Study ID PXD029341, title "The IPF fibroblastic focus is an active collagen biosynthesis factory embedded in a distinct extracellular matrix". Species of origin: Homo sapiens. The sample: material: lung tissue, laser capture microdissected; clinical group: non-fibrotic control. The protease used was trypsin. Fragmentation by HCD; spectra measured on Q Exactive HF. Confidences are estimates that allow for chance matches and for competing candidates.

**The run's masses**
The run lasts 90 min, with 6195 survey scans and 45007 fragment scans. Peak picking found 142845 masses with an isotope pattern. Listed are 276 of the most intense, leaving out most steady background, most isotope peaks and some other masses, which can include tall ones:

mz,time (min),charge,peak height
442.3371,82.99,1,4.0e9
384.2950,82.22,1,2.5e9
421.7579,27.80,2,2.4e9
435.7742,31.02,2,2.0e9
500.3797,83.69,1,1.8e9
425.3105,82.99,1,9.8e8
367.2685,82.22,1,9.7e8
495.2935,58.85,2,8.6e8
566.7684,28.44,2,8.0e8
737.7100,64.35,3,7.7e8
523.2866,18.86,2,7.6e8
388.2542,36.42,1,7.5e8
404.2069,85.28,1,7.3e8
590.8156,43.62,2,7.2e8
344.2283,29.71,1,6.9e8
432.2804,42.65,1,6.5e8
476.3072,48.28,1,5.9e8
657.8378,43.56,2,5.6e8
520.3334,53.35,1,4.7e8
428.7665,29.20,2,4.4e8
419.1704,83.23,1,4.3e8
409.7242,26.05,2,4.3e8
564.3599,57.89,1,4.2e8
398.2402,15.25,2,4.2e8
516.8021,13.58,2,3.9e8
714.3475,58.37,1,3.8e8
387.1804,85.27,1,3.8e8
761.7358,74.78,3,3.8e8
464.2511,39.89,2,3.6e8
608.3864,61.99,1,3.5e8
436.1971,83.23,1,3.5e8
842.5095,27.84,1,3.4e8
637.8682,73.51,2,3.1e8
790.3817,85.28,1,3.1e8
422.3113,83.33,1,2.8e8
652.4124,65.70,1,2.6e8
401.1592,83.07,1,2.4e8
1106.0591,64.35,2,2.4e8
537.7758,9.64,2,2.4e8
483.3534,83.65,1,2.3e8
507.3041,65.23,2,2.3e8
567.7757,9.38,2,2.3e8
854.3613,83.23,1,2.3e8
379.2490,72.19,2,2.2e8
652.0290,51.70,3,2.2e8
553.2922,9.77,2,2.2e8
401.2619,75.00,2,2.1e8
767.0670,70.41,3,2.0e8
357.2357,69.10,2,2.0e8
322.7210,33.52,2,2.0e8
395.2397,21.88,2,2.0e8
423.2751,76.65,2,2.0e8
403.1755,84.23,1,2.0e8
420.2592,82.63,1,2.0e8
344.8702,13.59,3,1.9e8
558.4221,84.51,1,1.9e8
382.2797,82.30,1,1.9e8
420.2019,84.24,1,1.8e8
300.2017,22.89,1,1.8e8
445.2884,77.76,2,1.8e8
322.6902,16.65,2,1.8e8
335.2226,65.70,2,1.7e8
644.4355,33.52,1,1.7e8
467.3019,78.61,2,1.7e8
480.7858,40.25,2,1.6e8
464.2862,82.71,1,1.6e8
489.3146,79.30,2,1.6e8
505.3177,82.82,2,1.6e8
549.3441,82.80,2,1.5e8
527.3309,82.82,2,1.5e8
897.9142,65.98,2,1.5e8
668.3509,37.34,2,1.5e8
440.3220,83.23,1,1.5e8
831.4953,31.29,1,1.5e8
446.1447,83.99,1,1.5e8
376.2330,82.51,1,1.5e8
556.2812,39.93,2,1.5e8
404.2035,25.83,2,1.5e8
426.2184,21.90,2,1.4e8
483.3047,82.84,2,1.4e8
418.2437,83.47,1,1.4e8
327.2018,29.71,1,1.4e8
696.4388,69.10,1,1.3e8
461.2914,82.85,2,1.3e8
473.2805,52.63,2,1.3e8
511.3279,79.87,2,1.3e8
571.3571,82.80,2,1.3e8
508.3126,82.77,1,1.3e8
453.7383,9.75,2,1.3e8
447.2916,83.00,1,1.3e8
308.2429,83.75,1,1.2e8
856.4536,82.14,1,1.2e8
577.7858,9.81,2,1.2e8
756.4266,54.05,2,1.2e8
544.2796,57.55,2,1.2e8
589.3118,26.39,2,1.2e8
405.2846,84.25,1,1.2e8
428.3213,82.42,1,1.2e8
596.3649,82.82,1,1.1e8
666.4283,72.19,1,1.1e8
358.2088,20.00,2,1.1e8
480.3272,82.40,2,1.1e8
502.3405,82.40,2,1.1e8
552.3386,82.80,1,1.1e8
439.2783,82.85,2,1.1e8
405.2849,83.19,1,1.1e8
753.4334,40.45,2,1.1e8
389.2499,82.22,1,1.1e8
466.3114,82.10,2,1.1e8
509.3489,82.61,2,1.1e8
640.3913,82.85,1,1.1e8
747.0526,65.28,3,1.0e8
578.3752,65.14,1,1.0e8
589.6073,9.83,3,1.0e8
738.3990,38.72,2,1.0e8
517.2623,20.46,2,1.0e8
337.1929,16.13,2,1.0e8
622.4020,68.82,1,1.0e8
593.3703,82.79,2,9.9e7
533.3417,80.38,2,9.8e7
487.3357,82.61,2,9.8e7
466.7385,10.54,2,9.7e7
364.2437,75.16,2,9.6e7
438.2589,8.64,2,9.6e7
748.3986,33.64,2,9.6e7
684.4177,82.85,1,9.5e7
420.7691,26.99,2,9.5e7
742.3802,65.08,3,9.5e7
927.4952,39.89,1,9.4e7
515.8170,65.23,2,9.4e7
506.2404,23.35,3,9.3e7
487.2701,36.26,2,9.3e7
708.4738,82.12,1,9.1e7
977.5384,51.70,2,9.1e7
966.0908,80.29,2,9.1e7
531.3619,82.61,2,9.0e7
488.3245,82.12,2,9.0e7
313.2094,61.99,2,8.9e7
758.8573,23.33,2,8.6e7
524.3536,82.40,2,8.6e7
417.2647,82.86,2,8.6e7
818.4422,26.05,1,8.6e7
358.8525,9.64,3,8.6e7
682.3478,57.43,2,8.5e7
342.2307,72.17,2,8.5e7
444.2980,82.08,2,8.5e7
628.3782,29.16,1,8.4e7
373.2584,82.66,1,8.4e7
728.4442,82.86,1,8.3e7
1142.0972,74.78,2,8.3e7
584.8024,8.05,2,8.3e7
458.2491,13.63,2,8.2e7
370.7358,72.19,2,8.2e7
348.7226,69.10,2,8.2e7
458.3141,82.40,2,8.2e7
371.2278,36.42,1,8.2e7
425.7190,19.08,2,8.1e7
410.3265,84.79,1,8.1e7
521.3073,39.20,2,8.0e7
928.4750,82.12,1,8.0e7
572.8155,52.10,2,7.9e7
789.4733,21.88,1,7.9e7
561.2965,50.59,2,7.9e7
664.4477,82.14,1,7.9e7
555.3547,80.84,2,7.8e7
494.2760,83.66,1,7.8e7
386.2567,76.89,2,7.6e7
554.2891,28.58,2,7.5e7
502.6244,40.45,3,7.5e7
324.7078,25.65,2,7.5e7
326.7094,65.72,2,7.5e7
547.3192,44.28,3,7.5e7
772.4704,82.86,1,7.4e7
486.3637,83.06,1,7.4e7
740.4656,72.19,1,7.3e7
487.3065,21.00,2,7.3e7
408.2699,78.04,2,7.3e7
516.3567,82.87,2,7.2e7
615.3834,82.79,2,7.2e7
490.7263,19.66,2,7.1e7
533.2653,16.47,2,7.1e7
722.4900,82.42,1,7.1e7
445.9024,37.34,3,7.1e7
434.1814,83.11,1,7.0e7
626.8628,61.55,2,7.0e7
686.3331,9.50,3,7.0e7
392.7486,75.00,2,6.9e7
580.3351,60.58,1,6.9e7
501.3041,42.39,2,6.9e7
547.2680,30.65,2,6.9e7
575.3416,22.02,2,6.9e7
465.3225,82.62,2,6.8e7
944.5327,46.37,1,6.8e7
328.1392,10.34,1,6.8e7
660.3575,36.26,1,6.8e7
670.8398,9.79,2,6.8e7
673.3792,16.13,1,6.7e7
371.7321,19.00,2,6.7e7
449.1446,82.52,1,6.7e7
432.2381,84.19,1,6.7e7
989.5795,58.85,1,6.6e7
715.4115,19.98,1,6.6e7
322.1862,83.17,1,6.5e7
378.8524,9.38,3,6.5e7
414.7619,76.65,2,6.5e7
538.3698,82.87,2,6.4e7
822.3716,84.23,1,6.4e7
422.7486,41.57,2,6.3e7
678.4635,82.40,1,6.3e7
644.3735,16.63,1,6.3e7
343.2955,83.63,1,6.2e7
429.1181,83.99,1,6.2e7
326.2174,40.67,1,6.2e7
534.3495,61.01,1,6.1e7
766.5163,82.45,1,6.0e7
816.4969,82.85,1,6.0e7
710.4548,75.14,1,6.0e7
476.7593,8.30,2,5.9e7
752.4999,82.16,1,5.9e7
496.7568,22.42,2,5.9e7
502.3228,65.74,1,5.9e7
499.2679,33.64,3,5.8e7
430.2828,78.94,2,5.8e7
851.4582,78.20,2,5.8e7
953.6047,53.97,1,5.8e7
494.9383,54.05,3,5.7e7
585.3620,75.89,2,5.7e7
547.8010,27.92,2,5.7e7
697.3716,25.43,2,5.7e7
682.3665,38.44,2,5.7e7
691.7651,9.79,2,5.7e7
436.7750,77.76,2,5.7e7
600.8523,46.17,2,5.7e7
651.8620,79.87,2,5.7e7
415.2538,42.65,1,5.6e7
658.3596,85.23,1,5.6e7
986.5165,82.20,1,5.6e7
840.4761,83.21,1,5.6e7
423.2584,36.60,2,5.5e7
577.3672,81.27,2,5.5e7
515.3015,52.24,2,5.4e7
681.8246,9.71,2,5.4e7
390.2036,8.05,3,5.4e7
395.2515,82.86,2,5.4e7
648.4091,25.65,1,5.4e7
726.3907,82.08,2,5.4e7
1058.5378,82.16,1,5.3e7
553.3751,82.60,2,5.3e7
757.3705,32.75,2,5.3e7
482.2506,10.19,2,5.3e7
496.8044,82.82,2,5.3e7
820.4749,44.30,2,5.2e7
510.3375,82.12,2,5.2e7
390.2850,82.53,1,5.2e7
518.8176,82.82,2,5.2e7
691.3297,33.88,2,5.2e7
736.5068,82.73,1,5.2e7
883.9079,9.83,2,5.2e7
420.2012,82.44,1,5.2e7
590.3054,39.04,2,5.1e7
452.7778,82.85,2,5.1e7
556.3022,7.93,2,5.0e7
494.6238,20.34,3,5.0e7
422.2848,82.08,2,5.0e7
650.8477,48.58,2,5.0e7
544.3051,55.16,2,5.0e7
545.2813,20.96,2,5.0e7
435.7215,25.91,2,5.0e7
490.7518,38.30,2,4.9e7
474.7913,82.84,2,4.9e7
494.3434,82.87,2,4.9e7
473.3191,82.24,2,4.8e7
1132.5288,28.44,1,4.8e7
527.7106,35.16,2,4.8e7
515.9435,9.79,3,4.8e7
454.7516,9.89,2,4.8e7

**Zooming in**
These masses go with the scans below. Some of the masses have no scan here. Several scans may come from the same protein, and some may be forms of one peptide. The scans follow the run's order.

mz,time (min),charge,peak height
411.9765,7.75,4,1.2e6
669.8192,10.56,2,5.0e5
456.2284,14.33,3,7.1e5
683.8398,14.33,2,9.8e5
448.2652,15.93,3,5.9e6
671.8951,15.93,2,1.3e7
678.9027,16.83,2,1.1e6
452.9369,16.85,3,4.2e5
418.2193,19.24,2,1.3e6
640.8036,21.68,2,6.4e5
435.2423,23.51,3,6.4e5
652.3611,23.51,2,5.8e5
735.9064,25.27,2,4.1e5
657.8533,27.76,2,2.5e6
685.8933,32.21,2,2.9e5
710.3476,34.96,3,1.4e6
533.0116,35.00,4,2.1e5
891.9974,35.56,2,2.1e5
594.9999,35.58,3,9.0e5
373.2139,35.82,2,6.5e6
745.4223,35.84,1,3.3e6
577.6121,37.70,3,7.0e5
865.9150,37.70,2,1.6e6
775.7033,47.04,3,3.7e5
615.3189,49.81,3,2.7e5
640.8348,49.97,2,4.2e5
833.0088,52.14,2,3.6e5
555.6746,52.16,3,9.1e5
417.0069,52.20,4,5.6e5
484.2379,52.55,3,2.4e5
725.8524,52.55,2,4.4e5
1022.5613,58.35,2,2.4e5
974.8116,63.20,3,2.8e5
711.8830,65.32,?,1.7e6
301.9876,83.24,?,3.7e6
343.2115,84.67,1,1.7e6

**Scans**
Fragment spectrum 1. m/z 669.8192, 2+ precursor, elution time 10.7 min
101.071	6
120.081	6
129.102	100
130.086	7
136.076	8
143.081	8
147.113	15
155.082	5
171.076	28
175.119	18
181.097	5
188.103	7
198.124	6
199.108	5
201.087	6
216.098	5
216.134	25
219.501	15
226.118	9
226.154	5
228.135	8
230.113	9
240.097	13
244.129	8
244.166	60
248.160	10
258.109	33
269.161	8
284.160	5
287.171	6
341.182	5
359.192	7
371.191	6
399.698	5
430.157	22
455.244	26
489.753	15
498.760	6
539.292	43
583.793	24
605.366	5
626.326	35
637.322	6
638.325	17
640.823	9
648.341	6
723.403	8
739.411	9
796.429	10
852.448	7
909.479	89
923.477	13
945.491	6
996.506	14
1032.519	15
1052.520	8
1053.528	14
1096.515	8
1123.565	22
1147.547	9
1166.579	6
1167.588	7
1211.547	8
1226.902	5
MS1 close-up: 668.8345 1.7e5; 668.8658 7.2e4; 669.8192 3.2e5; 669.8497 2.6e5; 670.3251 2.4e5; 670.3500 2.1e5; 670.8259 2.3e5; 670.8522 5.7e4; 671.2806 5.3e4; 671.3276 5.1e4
Assignment: GDP[+15.9949]GSP[+15.9949]GISPP[+15.9949]GPR (prob. 65%)
Source protein: Collagen alpha-4(IV) chain (COL4A4, P53420), if the peptide is right
Assignments: 175.119 y1 | 258.109 a3 | 284.160 int(P[+15.9949]GI) | 371.191 int(SP[+15.9949]GI) | 430.157 b5 | 455.244 y9 2+ | 489.753 y10-H2O 2+ | 498.760 y10 2+ | 539.292 y5 | 583.793 y12 2+ | 626.326 y6 | 739.411 y7 | 796.429 y8 | 909.479 y9 | 996.506 y10 | 1053.528 y11 | 1166.579 y12 | 1167.588 y12 isotope

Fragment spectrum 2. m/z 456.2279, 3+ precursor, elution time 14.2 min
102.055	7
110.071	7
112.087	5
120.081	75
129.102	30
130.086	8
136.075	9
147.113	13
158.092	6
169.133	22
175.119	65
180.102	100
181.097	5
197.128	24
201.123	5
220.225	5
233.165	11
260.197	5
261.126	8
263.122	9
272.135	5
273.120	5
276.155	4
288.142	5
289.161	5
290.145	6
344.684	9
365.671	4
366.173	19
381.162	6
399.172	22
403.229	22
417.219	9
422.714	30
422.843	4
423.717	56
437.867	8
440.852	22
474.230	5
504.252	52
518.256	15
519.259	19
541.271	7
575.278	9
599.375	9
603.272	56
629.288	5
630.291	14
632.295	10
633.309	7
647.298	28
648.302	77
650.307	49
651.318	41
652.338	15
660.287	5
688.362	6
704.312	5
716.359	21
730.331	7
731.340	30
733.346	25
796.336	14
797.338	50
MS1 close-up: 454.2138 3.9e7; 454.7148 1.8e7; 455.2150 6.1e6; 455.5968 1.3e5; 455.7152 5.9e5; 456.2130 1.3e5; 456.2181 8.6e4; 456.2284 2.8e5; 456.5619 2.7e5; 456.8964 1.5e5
Assignment: TSREEIFSQNR (prob. 99%)
Source protein: Myosin-14 (MYH14, Q7Z406)
Assignments: 102.055 E immonium | 112.087 R-NH3 immonium | 120.081 F immonium | 158.092 y1-NH3 | 175.119 y1 | 272.135 y2-NH3 | 289.161 y2 | 417.219 y3 | 474.230 b4 | 504.252 y4 | 575.278 a5 | 603.272 b5 | 633.309 y10 2+ | 651.318 y5 | 688.362 a6 | 716.359 b6

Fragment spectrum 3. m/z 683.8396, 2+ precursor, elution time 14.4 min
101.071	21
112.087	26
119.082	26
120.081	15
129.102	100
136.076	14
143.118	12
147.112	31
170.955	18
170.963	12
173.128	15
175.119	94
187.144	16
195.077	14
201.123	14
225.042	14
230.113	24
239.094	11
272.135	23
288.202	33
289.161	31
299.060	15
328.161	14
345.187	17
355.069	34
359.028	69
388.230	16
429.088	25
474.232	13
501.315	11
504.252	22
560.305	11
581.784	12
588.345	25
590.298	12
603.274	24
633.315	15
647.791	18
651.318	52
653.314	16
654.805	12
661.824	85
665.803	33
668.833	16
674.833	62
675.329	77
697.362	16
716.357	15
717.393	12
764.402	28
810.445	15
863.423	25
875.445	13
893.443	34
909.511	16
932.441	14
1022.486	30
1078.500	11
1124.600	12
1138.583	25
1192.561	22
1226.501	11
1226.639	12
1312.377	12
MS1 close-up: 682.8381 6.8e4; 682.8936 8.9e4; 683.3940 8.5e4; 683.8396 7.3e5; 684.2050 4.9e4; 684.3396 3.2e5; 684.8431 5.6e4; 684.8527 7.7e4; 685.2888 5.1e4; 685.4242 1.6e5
The same neutral mass as scan 2, at another charge and at about the same time. The peaks in common include that scan's b4, b5, b6, y1, y2, y4, y5 and y10 2+.
Assignment: TSREEIFSQNR (prob. 99%)
Source protein: Myosin-14 (MYH14, Q7Z406)
Assignments: 101.071 Q immonium | 112.087 R-NH3 immonium | 120.081 F immonium | 175.119 y1 | 272.135 y2-NH3 | 289.161 y2 | 328.161 b3-NH3 | 345.187 b3 | 474.232 b4 | 504.252 y4 | 603.274 b5 | 633.315 y10 2+ | 651.318 y5 | 674.833 precursor-H2O 2+ | 675.329 precursor-NH3 2+ | 716.357 b6 | 764.402 y6 | 863.423 b7 | 875.445 y7-H2O | 893.443 y7 | 932.441 b8-H2O | 1022.486 y8 | 1078.500 b9 | 1192.561 b10

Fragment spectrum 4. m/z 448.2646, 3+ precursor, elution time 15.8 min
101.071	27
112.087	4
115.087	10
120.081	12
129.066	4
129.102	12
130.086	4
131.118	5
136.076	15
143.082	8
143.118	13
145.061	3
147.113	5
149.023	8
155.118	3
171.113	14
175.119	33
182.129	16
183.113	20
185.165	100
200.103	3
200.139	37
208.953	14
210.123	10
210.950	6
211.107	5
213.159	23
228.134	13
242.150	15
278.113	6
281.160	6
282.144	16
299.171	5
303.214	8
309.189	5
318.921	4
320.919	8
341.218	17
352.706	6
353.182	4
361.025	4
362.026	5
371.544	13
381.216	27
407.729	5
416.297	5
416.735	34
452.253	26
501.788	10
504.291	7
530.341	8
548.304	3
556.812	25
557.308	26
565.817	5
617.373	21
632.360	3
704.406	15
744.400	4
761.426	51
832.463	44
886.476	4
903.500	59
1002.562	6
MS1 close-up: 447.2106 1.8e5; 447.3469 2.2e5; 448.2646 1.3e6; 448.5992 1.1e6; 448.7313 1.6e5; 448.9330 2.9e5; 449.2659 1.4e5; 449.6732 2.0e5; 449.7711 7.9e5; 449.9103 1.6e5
Assignment: VIQVAAGSSNLKR (prob. 99%)
Source protein: Aldehyde dehydrogenase, mitochondrial (ALDH2, P05091)
Assignments: 101.071 Q immonium | 112.087 R-NH3 immonium | 115.087 int(AA-CO) | 129.066 int(AG) | 143.082 int(AA) | 143.118 int(VA-CO) | 145.061 int(GS) | 171.113 int(VA) | 175.119 y1 | 185.165 a2 | 200.103 int(AAG) | 200.139 y3-NH3 2+ | 213.159 b2 | 228.134 int(QV) | 242.150 int(IQ) | 299.171 int(QVA) | 303.214 y2 | 309.189 y5 2+ | 341.218 b3 | 352.706 y6 2+ | 381.216 y7 2+ | 407.729 y8-H2O 2+ | 416.297 y3 | 416.735 y8 2+ | 452.253 y9 2+ | 501.788 y10 2+ | 530.341 y4 | 556.812 y11-H2O 2+ | 557.308 y11-NH3 2+ | 565.817 y11 2+ | 617.373 y5 | 704.406 y6 | 744.400 y7-NH3 | 761.426 y7 | 832.463 y8 | 886.476 y9-NH3 | 903.500 y9 | 1002.562 y10

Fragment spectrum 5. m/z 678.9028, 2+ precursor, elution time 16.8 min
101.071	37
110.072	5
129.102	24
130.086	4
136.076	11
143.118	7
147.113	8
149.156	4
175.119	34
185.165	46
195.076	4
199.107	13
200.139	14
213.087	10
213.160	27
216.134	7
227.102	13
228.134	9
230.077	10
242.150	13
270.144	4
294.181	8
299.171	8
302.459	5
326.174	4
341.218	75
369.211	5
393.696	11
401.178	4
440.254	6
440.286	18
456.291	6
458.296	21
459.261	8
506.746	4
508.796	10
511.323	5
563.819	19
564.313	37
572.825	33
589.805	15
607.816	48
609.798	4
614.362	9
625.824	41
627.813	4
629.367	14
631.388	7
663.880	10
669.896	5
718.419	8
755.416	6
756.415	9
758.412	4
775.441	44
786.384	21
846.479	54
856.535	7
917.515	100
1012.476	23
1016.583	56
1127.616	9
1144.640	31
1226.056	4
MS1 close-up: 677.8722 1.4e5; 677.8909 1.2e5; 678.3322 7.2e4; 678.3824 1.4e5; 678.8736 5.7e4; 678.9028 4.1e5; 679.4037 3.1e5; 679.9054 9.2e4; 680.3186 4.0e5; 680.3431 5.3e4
Against scan 4, this peptide measures about 14.02 Da heavier. Shared peaks include that scan's b2, b3 and y1. Shifted by that mass: that scan's y5 to 631.388, y6 to 718.419, y7 to 775.441, y8 to 846.479, y9 to 917.515.
Assignment: VIQVAAGSSNLK[+14.0157]R (prob. 85%)
Source protein: Aldehyde dehydrogenase, mitochondrial (ALDH2, P05091)
Assignments: 101.071 Q immonium | 175.119 y1 | 185.165 a2 | 200.139 int(QV-CO) | 213.160 b2 | 228.134 int(QV) | 242.150 int(IQ) | 299.171 int(QVA) | 341.218 b3 | 440.286 b4 | 459.261 y9 2+ | 508.796 y10 2+ | 511.323 b5 | 563.819 y11-H2O 2+ | 564.313 y11-NH3 2+ | 572.825 y11 2+ | 614.362 y5-NH3 | 629.367 y12 2+ | 631.388 y5 | 669.896 precursor-H2O 2+ | 718.419 y6 | 758.412 y7-NH3 | 775.441 y7 | 846.479 y8 | 917.515 y9 | 1016.583 y10 | 1127.616 y11-NH3 | 1144.640 y11

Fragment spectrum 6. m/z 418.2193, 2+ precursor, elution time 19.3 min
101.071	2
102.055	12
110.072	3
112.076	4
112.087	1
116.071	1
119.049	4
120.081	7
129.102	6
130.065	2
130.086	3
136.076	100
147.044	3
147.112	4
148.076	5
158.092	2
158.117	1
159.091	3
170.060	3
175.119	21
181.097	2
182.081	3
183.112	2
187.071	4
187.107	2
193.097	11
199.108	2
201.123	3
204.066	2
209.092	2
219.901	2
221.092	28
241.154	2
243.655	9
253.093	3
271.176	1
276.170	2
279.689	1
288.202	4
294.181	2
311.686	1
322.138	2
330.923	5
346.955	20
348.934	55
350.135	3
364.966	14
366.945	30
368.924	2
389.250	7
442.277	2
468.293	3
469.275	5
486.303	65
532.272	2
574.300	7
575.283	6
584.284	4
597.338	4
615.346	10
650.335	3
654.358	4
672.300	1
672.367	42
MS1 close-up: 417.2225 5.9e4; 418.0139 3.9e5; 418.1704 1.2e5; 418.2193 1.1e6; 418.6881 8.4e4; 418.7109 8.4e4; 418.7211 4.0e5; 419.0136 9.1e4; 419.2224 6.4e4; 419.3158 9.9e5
Assignment: YGEPTLR (prob. 99%)
Source protein: 26S proteasome non-ATPase regulatory subunit 2 (PSMD2, Q13200)
Assignments: 102.055 E immonium | 112.087 R-NH3 immonium | 136.076 Y immonium | 158.092 y1-NH3 | 175.119 y1 | 181.097 int(PT-H2O) | 187.071 int(GE) | 193.097 a2 | 199.108 int(PT) | 221.092 b2 | 243.655 y4 2+ | 271.176 y2-NH3 | 288.202 y2 | 322.138 a3 | 350.135 b3 | 389.250 y3 | 468.293 y4-H2O | 469.275 y4-NH3 | 486.303 y4 | 597.338 y5-H2O | 615.346 y5 | 654.358 y6-H2O | 672.367 y6

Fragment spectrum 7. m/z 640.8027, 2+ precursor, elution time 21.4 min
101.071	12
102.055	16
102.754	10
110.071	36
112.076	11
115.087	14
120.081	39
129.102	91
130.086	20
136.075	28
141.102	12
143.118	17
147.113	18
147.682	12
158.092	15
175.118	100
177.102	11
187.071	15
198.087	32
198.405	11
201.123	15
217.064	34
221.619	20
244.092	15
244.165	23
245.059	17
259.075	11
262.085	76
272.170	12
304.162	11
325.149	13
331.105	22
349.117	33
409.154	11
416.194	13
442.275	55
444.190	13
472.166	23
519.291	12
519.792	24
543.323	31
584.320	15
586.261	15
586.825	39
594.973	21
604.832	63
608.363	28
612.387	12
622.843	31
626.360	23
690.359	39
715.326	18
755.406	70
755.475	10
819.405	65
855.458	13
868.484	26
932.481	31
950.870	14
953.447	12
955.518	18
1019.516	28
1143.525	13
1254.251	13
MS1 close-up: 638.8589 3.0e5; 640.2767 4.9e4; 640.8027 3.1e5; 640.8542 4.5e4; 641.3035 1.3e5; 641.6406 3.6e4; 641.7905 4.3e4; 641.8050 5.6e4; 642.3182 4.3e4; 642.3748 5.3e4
Assignment: M[+15.9949]NSLEM[+15.9949]TPAVR (prob. 99%)
Source protein: Heme oxygenase 1 (HMOX1, P09601)
Assignments: 102.055 E immonium | 158.092 y1-NH3 | 175.118 y1 | 198.087 b2-CH4SO | 245.059 b2-NH3 | 262.085 b2 | 331.105 b3-H2O | 349.117 b3 | 442.275 y4 | 444.190 b4-H2O | 543.323 y5 | 626.360 y6-CH4SO | 690.359 y6 | 755.406 y7-CH4SO | 819.405 y7 | 868.484 y8-CH4SO | 932.481 y8 | 955.518 y9-CH4SO | 1019.516 y9

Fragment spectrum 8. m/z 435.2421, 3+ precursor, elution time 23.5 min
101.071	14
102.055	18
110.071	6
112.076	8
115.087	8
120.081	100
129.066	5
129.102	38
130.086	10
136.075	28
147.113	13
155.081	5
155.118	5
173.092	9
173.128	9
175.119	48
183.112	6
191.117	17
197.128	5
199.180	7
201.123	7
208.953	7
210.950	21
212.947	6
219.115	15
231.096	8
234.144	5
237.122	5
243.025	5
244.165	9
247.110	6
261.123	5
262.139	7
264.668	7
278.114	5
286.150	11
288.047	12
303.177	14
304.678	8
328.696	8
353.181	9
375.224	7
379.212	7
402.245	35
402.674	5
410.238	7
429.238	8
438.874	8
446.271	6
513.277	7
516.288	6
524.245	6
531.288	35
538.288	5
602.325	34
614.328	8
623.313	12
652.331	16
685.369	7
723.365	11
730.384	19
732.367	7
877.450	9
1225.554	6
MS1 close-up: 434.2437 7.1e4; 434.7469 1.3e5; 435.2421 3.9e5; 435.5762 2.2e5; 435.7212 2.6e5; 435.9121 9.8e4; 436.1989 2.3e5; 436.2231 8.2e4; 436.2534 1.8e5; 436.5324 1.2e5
Assignment: QGKLFGAAEVQR (prob. 99%)
Source protein: Spectrin alpha chain, non-erythrocytic 1 (SPTAN1, Q13813)
Assignments: 101.071 a1 | 102.055 E immonium | 120.081 F immonium | 129.066 int(GA) | 175.119 y1 | 286.150 y2-NH3 | 303.177 y2 | 402.245 y3 | 410.238 b4-NH3 | 429.238 precursor-H2O 3+ | 513.277 y4-H2O | 531.288 y4 | 602.325 y5 | 614.328 b6-NH3 | 685.369 b7-NH3 | 730.384 y7 | 877.450 y8

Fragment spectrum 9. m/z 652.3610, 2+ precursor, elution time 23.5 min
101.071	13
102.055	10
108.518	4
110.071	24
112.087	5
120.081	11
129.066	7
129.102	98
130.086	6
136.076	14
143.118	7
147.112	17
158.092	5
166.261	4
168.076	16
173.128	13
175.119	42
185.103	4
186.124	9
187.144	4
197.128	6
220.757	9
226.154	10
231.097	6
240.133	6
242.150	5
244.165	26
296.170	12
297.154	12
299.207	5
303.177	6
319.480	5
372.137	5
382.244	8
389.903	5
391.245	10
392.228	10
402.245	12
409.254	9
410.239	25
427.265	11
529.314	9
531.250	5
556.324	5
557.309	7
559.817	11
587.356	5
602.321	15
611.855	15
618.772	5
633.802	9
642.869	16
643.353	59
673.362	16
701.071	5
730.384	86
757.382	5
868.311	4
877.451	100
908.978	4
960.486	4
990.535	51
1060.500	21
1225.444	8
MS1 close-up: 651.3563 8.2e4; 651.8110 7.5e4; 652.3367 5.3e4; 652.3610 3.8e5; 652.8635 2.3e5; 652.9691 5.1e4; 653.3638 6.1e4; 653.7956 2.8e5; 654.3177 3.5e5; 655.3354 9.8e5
The same neutral mass as scan 8, in a different charge state and at about the same time. Recurring here: scan 8's y1, y2, y3, y5, y7 and y8.
Assignment: QGKLFGAAEVQR (prob. 99%)
Source protein: Spectrin alpha chain, non-erythrocytic 1 (SPTAN1, Q13813)
Assignments: 101.071 a1 | 102.055 E immonium | 112.087 R-NH3 immonium | 120.081 F immonium | 129.066 int(GA) | 158.092 a2 | 168.076 b2-H2O | 175.119 y1 | 186.124 int(GK) | 296.170 b3-H2O | 297.154 b3-NH3 | 299.207 int(GKL) | 303.177 y2 | 402.245 y3 | 409.254 b4-H2O | 410.239 b4-NH3 | 427.265 b4 | 556.324 b5-H2O | 557.309 b5-NH3 | 559.817 y10 2+ | 602.321 y5 | 643.353 precursor-H2O 2+ | 673.362 y6 | 730.384 y7 | 877.451 y8 | 990.535 y9

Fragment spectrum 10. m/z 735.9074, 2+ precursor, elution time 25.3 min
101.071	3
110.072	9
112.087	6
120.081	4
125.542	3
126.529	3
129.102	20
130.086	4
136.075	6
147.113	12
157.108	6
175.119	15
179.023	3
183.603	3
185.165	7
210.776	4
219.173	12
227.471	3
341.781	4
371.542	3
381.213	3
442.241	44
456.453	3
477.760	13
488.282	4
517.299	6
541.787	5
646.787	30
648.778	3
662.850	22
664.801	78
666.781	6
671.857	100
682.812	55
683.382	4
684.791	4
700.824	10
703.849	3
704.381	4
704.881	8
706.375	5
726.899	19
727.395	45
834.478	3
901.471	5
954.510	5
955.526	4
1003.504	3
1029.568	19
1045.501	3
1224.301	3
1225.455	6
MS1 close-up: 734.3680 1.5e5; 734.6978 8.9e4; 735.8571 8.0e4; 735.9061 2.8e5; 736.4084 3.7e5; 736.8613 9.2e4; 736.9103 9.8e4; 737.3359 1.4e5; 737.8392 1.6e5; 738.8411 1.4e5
Assignment: RVADQLRDQLEK (prob. 90%)
Source protein: Myosin-14 (MYH14, Q7Z406)
Assignments: 101.071 Q immonium | 112.087 R-NH3 immonium | 129.102 y1-H2O | 130.086 y1-NH3 | 147.113 y1 | 442.241 b4 | 477.760 b8 2+ | 517.299 y4 | 541.787 b9 2+ | 662.850 b11 2+ | 683.382 b6 | 726.899 precursor-H2O 2+ | 727.395 precursor-NH3 2+ | 954.510 b8 | 1029.568 y8

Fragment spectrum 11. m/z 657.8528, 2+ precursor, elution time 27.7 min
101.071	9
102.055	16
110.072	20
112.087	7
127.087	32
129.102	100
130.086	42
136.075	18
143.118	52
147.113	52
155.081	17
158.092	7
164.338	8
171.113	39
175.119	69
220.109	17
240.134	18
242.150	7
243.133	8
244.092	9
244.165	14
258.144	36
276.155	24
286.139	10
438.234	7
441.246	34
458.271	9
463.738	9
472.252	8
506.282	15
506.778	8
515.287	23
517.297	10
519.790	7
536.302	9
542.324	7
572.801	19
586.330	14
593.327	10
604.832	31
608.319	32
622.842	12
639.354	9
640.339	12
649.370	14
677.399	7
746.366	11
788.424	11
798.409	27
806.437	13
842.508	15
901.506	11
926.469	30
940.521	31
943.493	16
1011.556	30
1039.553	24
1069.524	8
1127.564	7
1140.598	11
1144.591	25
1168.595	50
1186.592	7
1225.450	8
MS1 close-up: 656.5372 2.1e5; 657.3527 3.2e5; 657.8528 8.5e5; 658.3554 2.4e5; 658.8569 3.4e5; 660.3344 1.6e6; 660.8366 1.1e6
Compared with scan 10, this peptide measures about 156.11 Da lighter. Recurring here: scan 10's y1 and y4. Moved by the same mass, divided by the ion's charge: scan 10's b4 to 286.139 (b3 here), b8 to 798.409 (b7 here), b9 2+ to 463.738 (b8 2+ here).
Assignment: VADQLRDQLEK (prob. 99%)
Source protein: Myosin-14 (MYH14, Q7Z406)
Assignments: 101.071 Q immonium | 102.055 E immonium | 112.087 R-NH3 immonium | 129.102 y1-H2O | 130.086 y1-NH3 | 143.118 a2 | 147.113 y1 | 171.113 b2 | 242.150 int(QL) | 243.133 int(LE) | 244.092 int(DQ) | 258.144 a3 | 276.155 y2 | 286.139 b3 | 463.738 b8 2+ | 506.282 y8-H2O 2+ | 506.778 y8-NH3 2+ | 515.287 y8 2+ | 517.297 y4 | 572.801 y9 2+ | 608.319 y10 2+ | 788.424 y6 | 798.409 b7 | 901.506 y7 | 926.469 b8 | 1011.556 y8-H2O | 1039.553 b9 | 1127.564 y9-NH3 | 1140.598 a10 | 1144.591 y9 | 1168.595 b10

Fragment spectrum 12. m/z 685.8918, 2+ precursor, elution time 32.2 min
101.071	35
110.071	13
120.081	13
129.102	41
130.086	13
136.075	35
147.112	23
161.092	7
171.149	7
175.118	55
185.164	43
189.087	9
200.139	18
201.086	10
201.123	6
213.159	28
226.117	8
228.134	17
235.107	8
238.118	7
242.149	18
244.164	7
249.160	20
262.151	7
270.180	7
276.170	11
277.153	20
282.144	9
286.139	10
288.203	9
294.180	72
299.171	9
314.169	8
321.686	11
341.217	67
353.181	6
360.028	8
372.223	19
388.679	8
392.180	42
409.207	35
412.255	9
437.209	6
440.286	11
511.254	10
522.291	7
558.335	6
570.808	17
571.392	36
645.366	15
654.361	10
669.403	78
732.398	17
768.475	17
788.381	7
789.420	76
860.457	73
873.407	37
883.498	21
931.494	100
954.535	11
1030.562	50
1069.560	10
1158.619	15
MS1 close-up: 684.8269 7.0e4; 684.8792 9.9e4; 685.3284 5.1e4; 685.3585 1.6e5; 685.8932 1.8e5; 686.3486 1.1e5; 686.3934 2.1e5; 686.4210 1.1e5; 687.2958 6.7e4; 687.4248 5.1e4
Relative to scan 4, this peptide measures about 28.00 Da heavier. The peaks in common include that scan's b2, b3 and y1. Shifted by that mass: that scan's y4 to 558.335, y5 to 645.366, y6 to 732.398, y7 to 789.420, y8 to 860.457.
Assignment: VIQVAAGSSNLK[+27.9949]R (prob. 90%)
Source protein: Aldehyde dehydrogenase, mitochondrial (ALDH2, P05091)
Assignments: 101.071 Q immonium | 175.118 y1 | 185.164 a2 | 213.159 b2 | 242.149 int(VAA) | 299.171 int(QVA) | 341.217 b3 | 412.255 int(IQVA) | 440.286 b4 | 558.335 y4 | 570.808 y11-H2O 2+ | 645.366 y5 | 732.398 y6 | 789.420 y7 | 860.457 y8 | 931.494 y9 | 1030.562 y10 | 1158.619 y11

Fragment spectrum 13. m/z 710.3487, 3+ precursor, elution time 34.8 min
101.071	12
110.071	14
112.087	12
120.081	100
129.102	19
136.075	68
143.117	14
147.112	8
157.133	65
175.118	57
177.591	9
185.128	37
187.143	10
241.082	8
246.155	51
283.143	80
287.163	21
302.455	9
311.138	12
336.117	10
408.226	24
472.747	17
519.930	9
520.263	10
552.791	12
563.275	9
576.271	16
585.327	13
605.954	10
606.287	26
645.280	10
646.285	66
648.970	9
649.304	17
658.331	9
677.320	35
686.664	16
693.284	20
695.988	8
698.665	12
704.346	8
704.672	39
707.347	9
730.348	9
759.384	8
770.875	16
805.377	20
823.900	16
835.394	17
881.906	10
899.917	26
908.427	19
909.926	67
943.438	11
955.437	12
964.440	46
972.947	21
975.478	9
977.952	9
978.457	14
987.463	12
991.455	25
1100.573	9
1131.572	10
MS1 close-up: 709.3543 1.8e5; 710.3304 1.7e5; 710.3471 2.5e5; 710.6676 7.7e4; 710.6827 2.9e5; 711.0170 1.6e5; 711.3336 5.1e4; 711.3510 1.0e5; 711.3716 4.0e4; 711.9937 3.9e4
Assignment: ALEEEQEAREELERQNR (prob. 90%)
Source protein: Myosin-14 (MYH14, Q7Z406)
Assignments: 101.071 Q immonium | 112.087 R-NH3 immonium | 157.133 a2 | 175.118 y1 | 185.128 b2 | 287.163 y4 2+ | 408.226 y6 2+ | 472.747 y7 2+ | 605.954 y14 3+ | 648.970 y15 3+ | 649.304 y15 3+ isotope | 686.664 y16 3+ | 704.346 precursor-H2O 3+ | 704.672 precursor-NH3 3+ | 770.875 y12-NH3 2+ | 835.394 y13-NH3 2+ | 899.917 y14-NH3 2+ | 908.427 y14 2+ | 964.440 y15-NH3 2+ | 972.947 y15 2+ | 977.952 b16 2+ | 978.457 b16 2+ isotope

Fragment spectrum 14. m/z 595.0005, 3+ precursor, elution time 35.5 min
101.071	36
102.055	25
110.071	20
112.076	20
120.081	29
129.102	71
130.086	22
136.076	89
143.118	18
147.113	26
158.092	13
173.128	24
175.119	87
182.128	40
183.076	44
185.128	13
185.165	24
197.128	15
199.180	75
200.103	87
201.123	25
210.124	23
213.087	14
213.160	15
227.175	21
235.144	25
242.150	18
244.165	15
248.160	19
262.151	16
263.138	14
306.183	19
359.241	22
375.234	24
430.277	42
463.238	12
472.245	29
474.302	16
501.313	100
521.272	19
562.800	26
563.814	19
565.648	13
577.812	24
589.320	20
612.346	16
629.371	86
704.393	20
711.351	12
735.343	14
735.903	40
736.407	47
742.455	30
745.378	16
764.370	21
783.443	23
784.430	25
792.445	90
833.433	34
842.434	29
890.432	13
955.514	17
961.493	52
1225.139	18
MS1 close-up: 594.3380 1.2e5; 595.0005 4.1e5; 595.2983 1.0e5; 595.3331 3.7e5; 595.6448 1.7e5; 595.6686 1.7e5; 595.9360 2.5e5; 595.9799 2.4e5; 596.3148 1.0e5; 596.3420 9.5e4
Assignment: AQLGRKEEELQAALAR (prob. 99%)
Source protein: Myosin-14 (MYH14, Q7Z406)
Assignments: 101.071 Q immonium | 102.055 E immonium | 158.092 y1-NH3 | 175.119 y1 | 183.076 b2-NH3 | 200.103 b2 | 359.241 y3 | 430.277 y4 | 501.313 y5 | 521.272 b9 2+ | 577.812 b10 2+ | 589.320 precursor-NH3 3+ | 612.346 y6-NH3 | 629.371 y6 | 735.903 y13 2+ | 736.407 y13 2+ isotope | 742.455 y7 | 783.443 b7 | 792.445 y14 2+

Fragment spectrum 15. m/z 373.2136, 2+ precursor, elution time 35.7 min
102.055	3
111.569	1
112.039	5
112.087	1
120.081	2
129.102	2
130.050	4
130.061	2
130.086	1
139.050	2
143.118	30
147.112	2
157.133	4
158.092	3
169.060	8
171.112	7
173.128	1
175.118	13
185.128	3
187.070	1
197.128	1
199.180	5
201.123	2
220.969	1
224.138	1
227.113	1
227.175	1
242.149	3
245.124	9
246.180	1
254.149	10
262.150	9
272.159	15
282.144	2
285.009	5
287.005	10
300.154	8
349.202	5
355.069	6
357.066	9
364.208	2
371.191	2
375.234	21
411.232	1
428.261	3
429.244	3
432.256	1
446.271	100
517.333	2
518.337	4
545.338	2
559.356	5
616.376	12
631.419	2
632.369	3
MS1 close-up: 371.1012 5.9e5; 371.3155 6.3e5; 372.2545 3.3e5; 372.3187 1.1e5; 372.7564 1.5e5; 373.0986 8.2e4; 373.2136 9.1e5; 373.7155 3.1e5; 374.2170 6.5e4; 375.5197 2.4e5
Assignment: [+42.0106]-SGIALSR (prob. 99%)
Source protein: SUMO-conjugating enzyme UBC9 (UBE2I, P63279)
Assignments: 102.055 a1 | 112.087 R-NH3 immonium | 130.050 b1 | 143.118 int(GI-CO) | 157.133 int(IA-CO) | 158.092 y1-NH3 | 169.060 b2-H2O | 171.112 int(GI) | 173.128 int(LS-CO) | 175.118 y1 | 185.128 int(IA) | 187.070 b2 | 201.123 int(LS) | 242.149 int(GIA) | 245.124 y2-NH3 | 262.150 y2 | 272.159 a3 | 282.144 b3-H2O | 300.154 b3 | 364.208 precursor-H2O 2+ | 371.191 b4 | 375.234 y3 | 428.261 y4-H2O | 429.244 y4-NH3 | 446.271 y4 | 559.356 y5 | 616.376 y6

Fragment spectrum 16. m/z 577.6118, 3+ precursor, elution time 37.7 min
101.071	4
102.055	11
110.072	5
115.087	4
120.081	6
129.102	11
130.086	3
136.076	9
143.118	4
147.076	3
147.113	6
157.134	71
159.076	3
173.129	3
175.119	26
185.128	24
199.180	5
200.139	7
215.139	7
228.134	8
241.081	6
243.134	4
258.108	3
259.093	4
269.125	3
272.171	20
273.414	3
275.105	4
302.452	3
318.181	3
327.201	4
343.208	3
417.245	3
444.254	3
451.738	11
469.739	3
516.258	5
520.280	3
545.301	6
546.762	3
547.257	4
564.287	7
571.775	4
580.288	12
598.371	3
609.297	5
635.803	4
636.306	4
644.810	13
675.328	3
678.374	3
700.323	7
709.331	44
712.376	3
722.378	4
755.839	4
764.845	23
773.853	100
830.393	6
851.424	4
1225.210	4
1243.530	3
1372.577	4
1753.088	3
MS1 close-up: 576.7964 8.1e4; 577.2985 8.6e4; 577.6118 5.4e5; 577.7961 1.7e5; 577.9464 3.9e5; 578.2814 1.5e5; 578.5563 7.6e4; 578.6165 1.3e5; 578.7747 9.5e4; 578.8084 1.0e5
Against scan 13, the neutral mass is about 398.21 Da lighter. Recurring here: scan 13's b2 and y1. Moved by the same mass, divided by the ion's charge: that scan's y14 2+ to 709.331 (y11 2+ here), y15 2+ to 773.853 (y12 2+ here).
Assignment: ALEEEQEAREELER (prob. 99%)
Source protein: Myosin-14 (MYH14, Q7Z406)
Assignments: 101.071 Q immonium | 102.055 E immonium | 157.134 a2 | 175.119 y1 | 185.128 b2 | 215.139 int(LE-CO) | 241.081 int(EE-H2O) | 243.134 int(LE) | 258.108 int(EQ) | 259.093 int(EE) | 417.245 y3 | 451.738 y7 2+ | 516.258 y8 2+ | 571.775 y9-NH3 2+ | 580.288 y9 2+ | 635.803 y10-H2O 2+ | 636.306 y10-H2O 2+ isotope | 644.810 y10 2+ | 675.328 y5 | 709.331 y11 2+ | 764.845 y12-H2O 2+ | 773.853 y12 2+ | 830.393 y13 2+

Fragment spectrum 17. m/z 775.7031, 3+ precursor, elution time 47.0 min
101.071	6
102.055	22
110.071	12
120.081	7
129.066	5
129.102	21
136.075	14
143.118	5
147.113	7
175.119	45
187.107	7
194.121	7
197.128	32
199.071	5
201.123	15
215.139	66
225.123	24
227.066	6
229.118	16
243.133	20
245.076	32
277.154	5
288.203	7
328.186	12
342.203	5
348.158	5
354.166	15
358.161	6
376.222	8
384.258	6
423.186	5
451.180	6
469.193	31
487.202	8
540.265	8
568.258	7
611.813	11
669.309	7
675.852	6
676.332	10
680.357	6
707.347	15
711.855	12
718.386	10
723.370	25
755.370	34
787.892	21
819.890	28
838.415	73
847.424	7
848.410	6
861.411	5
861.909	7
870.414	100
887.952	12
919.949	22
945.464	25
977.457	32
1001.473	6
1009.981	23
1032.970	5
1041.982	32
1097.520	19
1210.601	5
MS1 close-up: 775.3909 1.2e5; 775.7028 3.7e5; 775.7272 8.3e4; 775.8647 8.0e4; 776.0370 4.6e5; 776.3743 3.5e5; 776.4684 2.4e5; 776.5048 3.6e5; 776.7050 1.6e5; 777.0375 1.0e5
Assignment: ELEDVTESAESM[+15.9949]NREVTTLR (prob. 99%)
Source protein: Myosin-14 (MYH14, Q7Z406)
Assignments: 102.055 a1 | 175.119 y1 | 201.123 int(VT) | 215.139 a2 | 225.123 b2-H2O | 227.066 int(ED-H2O) | 229.118 int(EV) | 243.133 b2 | 245.076 int(ED) | 288.203 y2 | 354.166 b3-H2O | 358.161 int(LED) | 469.193 b4-H2O | 487.202 b4 | 568.258 b5-H2O | 611.813 y10 2+ | 669.309 b6-H2O | 676.332 y11 2+ | 711.855 y12 2+ | 723.370 y13-CH4SO 2+ | 755.370 y13 2+ | 787.892 y14-CH4SO 2+ | 819.890 y14 2+ | 838.415 y15-CH4SO 2+ | 861.411 y15-H2O 2+ | 861.909 y15-H2O 2+ isotope | 870.414 y15 2+ | 887.952 y16-CH4SO 2+ | 919.949 y16 2+ | 945.464 y17-CH4SO 2+ | 977.457 y17 2+ | 1009.981 y18-CH4SO 2+ | 1032.970 y18-H2O 2+ | 1041.982 y18 2+

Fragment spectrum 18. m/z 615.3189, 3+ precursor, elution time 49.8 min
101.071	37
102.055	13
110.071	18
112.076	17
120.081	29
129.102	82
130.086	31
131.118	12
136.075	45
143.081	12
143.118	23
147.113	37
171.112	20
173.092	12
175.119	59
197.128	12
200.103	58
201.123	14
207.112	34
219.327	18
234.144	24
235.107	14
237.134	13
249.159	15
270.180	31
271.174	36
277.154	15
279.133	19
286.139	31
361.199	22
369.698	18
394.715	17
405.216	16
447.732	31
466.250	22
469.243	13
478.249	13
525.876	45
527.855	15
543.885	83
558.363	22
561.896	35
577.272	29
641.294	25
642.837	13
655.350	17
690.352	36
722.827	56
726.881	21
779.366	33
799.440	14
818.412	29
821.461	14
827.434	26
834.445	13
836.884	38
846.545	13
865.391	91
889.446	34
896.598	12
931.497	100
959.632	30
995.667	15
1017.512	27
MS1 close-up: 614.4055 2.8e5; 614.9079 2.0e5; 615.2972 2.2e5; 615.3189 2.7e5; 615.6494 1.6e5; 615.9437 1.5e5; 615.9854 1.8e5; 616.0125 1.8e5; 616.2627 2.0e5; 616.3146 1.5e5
Assignment: AGRELQTAQAQLSEWR (prob. 99%)
Source protein: Myosin-14 (MYH14, Q7Z406)
Assignments: 101.071 a2 | 102.055 E immonium | 175.119 y1 | 361.199 y2 | 369.698 b7-H2O 2+ | 405.216 b8-H2O 2+ | 469.243 b9-H2O 2+ | 478.249 b9 2+ | 577.272 y4 | 655.350 b6 | 690.352 y5 | 799.440 a8 | 818.412 y6 | 827.434 b8 | 889.446 y7 | 1017.512 y8

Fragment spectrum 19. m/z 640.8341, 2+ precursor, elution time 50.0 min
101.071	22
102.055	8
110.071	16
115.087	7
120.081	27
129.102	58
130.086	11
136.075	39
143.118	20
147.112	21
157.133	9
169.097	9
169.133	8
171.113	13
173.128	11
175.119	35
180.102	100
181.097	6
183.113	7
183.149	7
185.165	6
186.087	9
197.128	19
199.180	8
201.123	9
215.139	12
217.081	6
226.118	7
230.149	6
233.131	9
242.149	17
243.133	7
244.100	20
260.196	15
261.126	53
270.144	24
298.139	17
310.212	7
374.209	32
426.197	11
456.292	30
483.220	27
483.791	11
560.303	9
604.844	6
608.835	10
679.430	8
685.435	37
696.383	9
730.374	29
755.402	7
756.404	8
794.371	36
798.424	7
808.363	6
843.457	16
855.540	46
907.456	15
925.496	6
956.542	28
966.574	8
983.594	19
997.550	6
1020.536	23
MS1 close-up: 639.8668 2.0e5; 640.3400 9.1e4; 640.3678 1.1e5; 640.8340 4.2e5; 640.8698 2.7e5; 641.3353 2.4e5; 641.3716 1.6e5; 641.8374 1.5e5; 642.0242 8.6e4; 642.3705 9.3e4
Assignment: LM[+15.9949]LISM[+15.9949]ANDLK (prob. 99%)
Source protein: Dehydrogenase/reductase SDR family member 7 (DHRS7, Q9Y394)
Assignments: 129.102 y1-H2O | 130.086 y1-NH3 | 147.112 y1 | 197.128 b2-CH4SO | 233.131 a2 | 260.196 y2 | 261.126 b2 | 310.212 b3-CH4SO | 374.209 b3 | 560.303 y5 | 608.835 precursor-CH4SO 2+ | 730.374 y7-CH4SO | 794.371 y7 | 843.457 y8-CH4SO | 907.456 y8 | 956.542 y9-CH4SO | 1020.536 y9

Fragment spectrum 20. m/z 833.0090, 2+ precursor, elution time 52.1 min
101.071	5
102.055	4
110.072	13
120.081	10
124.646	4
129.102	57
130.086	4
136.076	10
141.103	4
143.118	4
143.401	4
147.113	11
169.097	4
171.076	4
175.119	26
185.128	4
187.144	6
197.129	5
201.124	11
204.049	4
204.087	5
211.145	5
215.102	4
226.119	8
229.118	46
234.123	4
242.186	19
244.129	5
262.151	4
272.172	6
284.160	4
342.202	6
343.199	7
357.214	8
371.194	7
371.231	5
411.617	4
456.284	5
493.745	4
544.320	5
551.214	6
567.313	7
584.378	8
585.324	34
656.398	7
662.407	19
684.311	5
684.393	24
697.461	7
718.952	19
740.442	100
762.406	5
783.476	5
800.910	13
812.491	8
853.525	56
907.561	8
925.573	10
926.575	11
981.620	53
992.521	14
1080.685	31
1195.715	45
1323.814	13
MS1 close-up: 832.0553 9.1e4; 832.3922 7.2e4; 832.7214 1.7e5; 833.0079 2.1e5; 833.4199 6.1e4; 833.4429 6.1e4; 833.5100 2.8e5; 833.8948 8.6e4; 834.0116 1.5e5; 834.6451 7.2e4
Assignment: VEIKDVKLPVQLQR (prob. 99%)
Source protein: Stomatin (STOM, P27105)
Assignments: 101.071 Q immonium | 102.055 E immonium | 175.119 y1 | 197.129 int(PV) | 201.124 a2 | 211.145 int(LP) | 215.102 int(DV) | 229.118 b2 | 242.186 int(IK) | 244.129 int(KD) | 342.202 b3 | 343.199 int(KDV) | 357.214 int(IKD) | 371.231 int(EIK) | 456.284 int(IKDV) | 544.320 y4 | 567.313 b5-H2O | 585.324 b5 | 656.398 a6 | 662.407 y11 2+ | 684.393 b6 | 718.952 y12 2+ | 740.442 y6 | 783.476 y13 2+ | 812.491 b7 | 853.525 y7 | 907.561 b8-H2O | 925.573 b8 | 926.575 b8 isotope | 981.620 y8 | 1080.685 y9 | 1195.715 y10 | 1323.814 y11

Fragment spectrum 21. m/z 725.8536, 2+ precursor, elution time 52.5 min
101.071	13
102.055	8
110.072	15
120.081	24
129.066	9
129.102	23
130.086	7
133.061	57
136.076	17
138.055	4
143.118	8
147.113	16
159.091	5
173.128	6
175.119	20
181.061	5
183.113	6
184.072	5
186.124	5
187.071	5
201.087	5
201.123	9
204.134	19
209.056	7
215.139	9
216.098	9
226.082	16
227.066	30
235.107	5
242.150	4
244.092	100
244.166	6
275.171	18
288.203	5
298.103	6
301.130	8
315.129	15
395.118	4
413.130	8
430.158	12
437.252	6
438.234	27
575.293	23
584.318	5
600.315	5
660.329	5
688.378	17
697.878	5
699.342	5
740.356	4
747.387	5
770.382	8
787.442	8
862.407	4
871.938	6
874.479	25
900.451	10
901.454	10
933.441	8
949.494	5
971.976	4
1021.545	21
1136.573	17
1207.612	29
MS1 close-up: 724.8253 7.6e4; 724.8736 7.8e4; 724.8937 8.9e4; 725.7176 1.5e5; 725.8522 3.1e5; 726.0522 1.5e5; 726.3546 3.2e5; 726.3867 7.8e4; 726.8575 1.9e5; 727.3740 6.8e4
Assignment: DQADFSVLHYAGK (prob. 99%)
Source protein: Myosin-14 (MYH14, Q7Z406)
Assignments: 101.071 Q immonium | 110.072 H immonium | 120.081 F immonium | 129.066 int(AG) | 129.102 y1-H2O | 130.086 y1-NH3 | 136.076 Y immonium | 147.113 y1 | 186.124 y2-H2O | 187.071 int(AD) | 204.134 y2 | 216.098 a2 | 226.082 b2-H2O | 227.066 b2-NH3 | 235.107 int(FS) | 244.092 b2 | 275.171 y3 | 298.103 b3-NH3 | 301.130 int(HY) | 315.129 b3 | 413.130 b4-NH3 | 430.158 b4 | 437.252 int(SVLH) | 438.234 y4 | 575.293 y5 | 688.378 y6 | 787.442 y7 | 874.479 y8 | 1021.545 y9 | 1136.573 y10 | 1207.612 y11

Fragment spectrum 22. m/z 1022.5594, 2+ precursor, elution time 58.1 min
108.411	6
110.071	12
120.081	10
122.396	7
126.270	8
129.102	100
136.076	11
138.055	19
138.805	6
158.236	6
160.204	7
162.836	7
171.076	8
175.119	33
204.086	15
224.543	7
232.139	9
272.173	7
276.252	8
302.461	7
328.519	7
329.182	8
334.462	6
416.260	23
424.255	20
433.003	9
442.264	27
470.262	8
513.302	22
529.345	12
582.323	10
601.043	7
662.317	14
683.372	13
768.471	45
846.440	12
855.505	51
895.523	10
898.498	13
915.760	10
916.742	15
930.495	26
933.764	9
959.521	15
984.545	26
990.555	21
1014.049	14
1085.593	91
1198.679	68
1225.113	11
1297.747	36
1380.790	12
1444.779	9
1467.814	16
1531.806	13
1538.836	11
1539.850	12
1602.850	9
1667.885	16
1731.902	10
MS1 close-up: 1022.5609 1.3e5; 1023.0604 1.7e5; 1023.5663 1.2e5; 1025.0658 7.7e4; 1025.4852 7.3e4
Assignment: ALKEASM[+15.9949]VITESPAALQLR (prob. 99%)
Source protein: Stomatin (STOM, P27105)
Assignments: 175.119 y1 | 329.182 int(KEA) | 416.260 y3 | 424.255 b4-H2O | 442.264 b4 | 513.302 b5 | 529.345 y4 | 582.323 b6-H2O | 683.372 b7-CH4SO | 768.471 y7 | 846.440 b8 | 855.505 y8 | 895.523 b9-CH4SO | 898.498 y17-CH4SO 2+ | 930.495 y17 2+ | 959.521 b9 | 984.545 y9 | 990.555 precursor-CH4SO 2+ | 1014.049 precursor-NH3 2+ | 1085.593 y10 | 1198.679 y11 | 1297.747 y12 | 1380.790 y13-CH4SO | 1444.779 y13 | 1467.814 y14-CH4SO | 1531.806 y14 | 1602.850 y15 | 1667.885 y16-CH4SO | 1731.902 y16

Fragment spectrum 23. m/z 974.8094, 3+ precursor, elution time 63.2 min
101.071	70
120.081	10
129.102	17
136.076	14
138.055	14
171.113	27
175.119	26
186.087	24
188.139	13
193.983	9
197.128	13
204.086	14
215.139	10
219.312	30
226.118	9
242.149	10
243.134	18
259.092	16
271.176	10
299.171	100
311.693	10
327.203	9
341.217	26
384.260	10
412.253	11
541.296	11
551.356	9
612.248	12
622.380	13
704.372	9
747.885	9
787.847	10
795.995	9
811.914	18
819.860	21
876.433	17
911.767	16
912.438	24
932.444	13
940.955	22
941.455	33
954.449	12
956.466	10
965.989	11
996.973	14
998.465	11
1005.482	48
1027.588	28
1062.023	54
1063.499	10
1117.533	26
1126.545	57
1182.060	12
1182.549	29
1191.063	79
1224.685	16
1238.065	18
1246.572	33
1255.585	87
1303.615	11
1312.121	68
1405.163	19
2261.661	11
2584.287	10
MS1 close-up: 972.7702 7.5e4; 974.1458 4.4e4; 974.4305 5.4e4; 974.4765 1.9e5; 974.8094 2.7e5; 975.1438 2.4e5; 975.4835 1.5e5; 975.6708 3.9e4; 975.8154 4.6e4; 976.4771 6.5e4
Assignment: LGQLEEELEEEQSNSELLNDRYRK at M+1 (prob. 99%)
Source protein: Myosin-14 (MYH14, Q7Z406)
Assignments: 101.071 Q immonium | 129.102 y1-H2O | 136.076 Y immonium | 171.113 b2 | 186.087 int(GQ) | 215.139 int(LE-CO) | 242.149 int(QL) | 243.134 int(LE) | 259.092 int(EE) | 271.176 a3 | 299.171 b3 | 311.693 y4 2+ | 341.217 int(LLN) | 384.260 a4 | 412.253 b4 | 541.296 b5 | 622.380 y4 | 704.372 y11 2+ | 747.885 y12 2+ | 811.914 y13 2+ | 876.433 y14 2+ | 932.444 y15-NH3 2+ | 940.955 y15 2+ | 941.455 y15 2+ isotope | 996.973 y16-NH3 2+ | 1005.482 y16 2+ | 1062.023 y17 2+ | 1117.533 y18-H2O 2+ | 1126.545 y18 2+ | 1182.060 y19-H2O 2+ | 1182.549 y19-NH3 2+ | 1191.063 y19 2+ | 1246.572 y20-H2O 2+ | 1255.585 y20 2+ | 1303.615 y21-NH3 2+ | 1312.121 y21 2+

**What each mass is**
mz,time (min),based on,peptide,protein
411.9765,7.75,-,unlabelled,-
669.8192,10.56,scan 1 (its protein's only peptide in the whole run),GDP[+15.9949]GSP[+15.9949]GISPP[+15.9949]GPR (uncertain),"COL4A4, if the peptide is right (rests on one peptide)"
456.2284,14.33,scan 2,TSREEIFSQNR,MYH14
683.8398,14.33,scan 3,TSREEIFSQNR,MYH14
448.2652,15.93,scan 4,VIQVAAGSSNLKR,ALDH2
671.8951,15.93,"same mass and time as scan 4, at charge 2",VIQVAAGSSNLKR,ALDH2
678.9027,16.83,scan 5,VIQVAAGSSNLK[+14.0157]R,ALDH2
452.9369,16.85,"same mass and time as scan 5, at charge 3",VIQVAAGSSNLK[+14.0157]R,ALDH2
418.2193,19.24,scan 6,YGEPTLR,PSMD2
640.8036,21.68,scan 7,M[+15.9949]NSLEM[+15.9949]TPAVR,HMOX1
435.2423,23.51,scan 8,QGKLFGAAEVQR,SPTAN1
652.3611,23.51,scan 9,QGKLFGAAEVQR,SPTAN1
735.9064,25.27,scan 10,RVADQLRDQLEK,MYH14
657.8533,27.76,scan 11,VADQLRDQLEK,MYH14
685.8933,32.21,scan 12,VIQVAAGSSNLK[+27.9949]R,ALDH2
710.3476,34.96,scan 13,ALEEEQEAREELERQNR,MYH14
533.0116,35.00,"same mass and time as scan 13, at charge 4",ALEEEQEAREELERQNR,MYH14
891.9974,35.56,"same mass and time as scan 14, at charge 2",AQLGRKEEELQAALAR,MYH14
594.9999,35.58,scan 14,AQLGRKEEELQAALAR,MYH14
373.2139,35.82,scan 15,[+42.0106]-SGIALSR,UBE2I
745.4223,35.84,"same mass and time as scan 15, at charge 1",[+42.0106]-SGIALSR,UBE2I
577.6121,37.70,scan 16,ALEEEQEAREELER,MYH14
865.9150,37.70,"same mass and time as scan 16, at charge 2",ALEEEQEAREELER,MYH14
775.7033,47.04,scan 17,ELEDVTESAESM[+15.9949]NREVTTLR,MYH14
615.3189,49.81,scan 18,AGRELQTAQAQLSEWR,MYH14
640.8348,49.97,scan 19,LM[+15.9949]LISM[+15.9949]ANDLK,DHRS7
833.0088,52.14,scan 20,VEIKDVKLPVQLQR,STOM
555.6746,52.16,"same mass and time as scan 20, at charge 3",VEIKDVKLPVQLQR,STOM
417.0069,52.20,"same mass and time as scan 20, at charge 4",VEIKDVKLPVQLQR,STOM
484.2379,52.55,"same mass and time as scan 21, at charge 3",DQADFSVLHYAGK,MYH14
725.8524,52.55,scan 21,DQADFSVLHYAGK,MYH14
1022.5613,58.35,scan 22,ALKEASM[+15.9949]VITESPAALQLR,STOM
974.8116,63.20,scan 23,LGQLEEELEEEQSNSELLNDRYRK at M+1,MYH14
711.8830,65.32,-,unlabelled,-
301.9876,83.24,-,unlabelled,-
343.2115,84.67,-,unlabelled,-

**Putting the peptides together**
- Scans 2, 3, 10, 11, 13, 14, 16, 17, 18, 21 and 23: 10 peptides of Myosin-14 (MYH14, Q7Z406). These scans cover residues 590-602, 1100-1115, 1379-1394, 1508-1524, 1683-1693, 1755-1778, 1880-1891 and 1923-1942 of its 1995 residues.
- Scans 20 and 22: 2 peptides of Stomatin (STOM, P27105). These scans cover residues 192-205 and 233-251 of its 288 residues.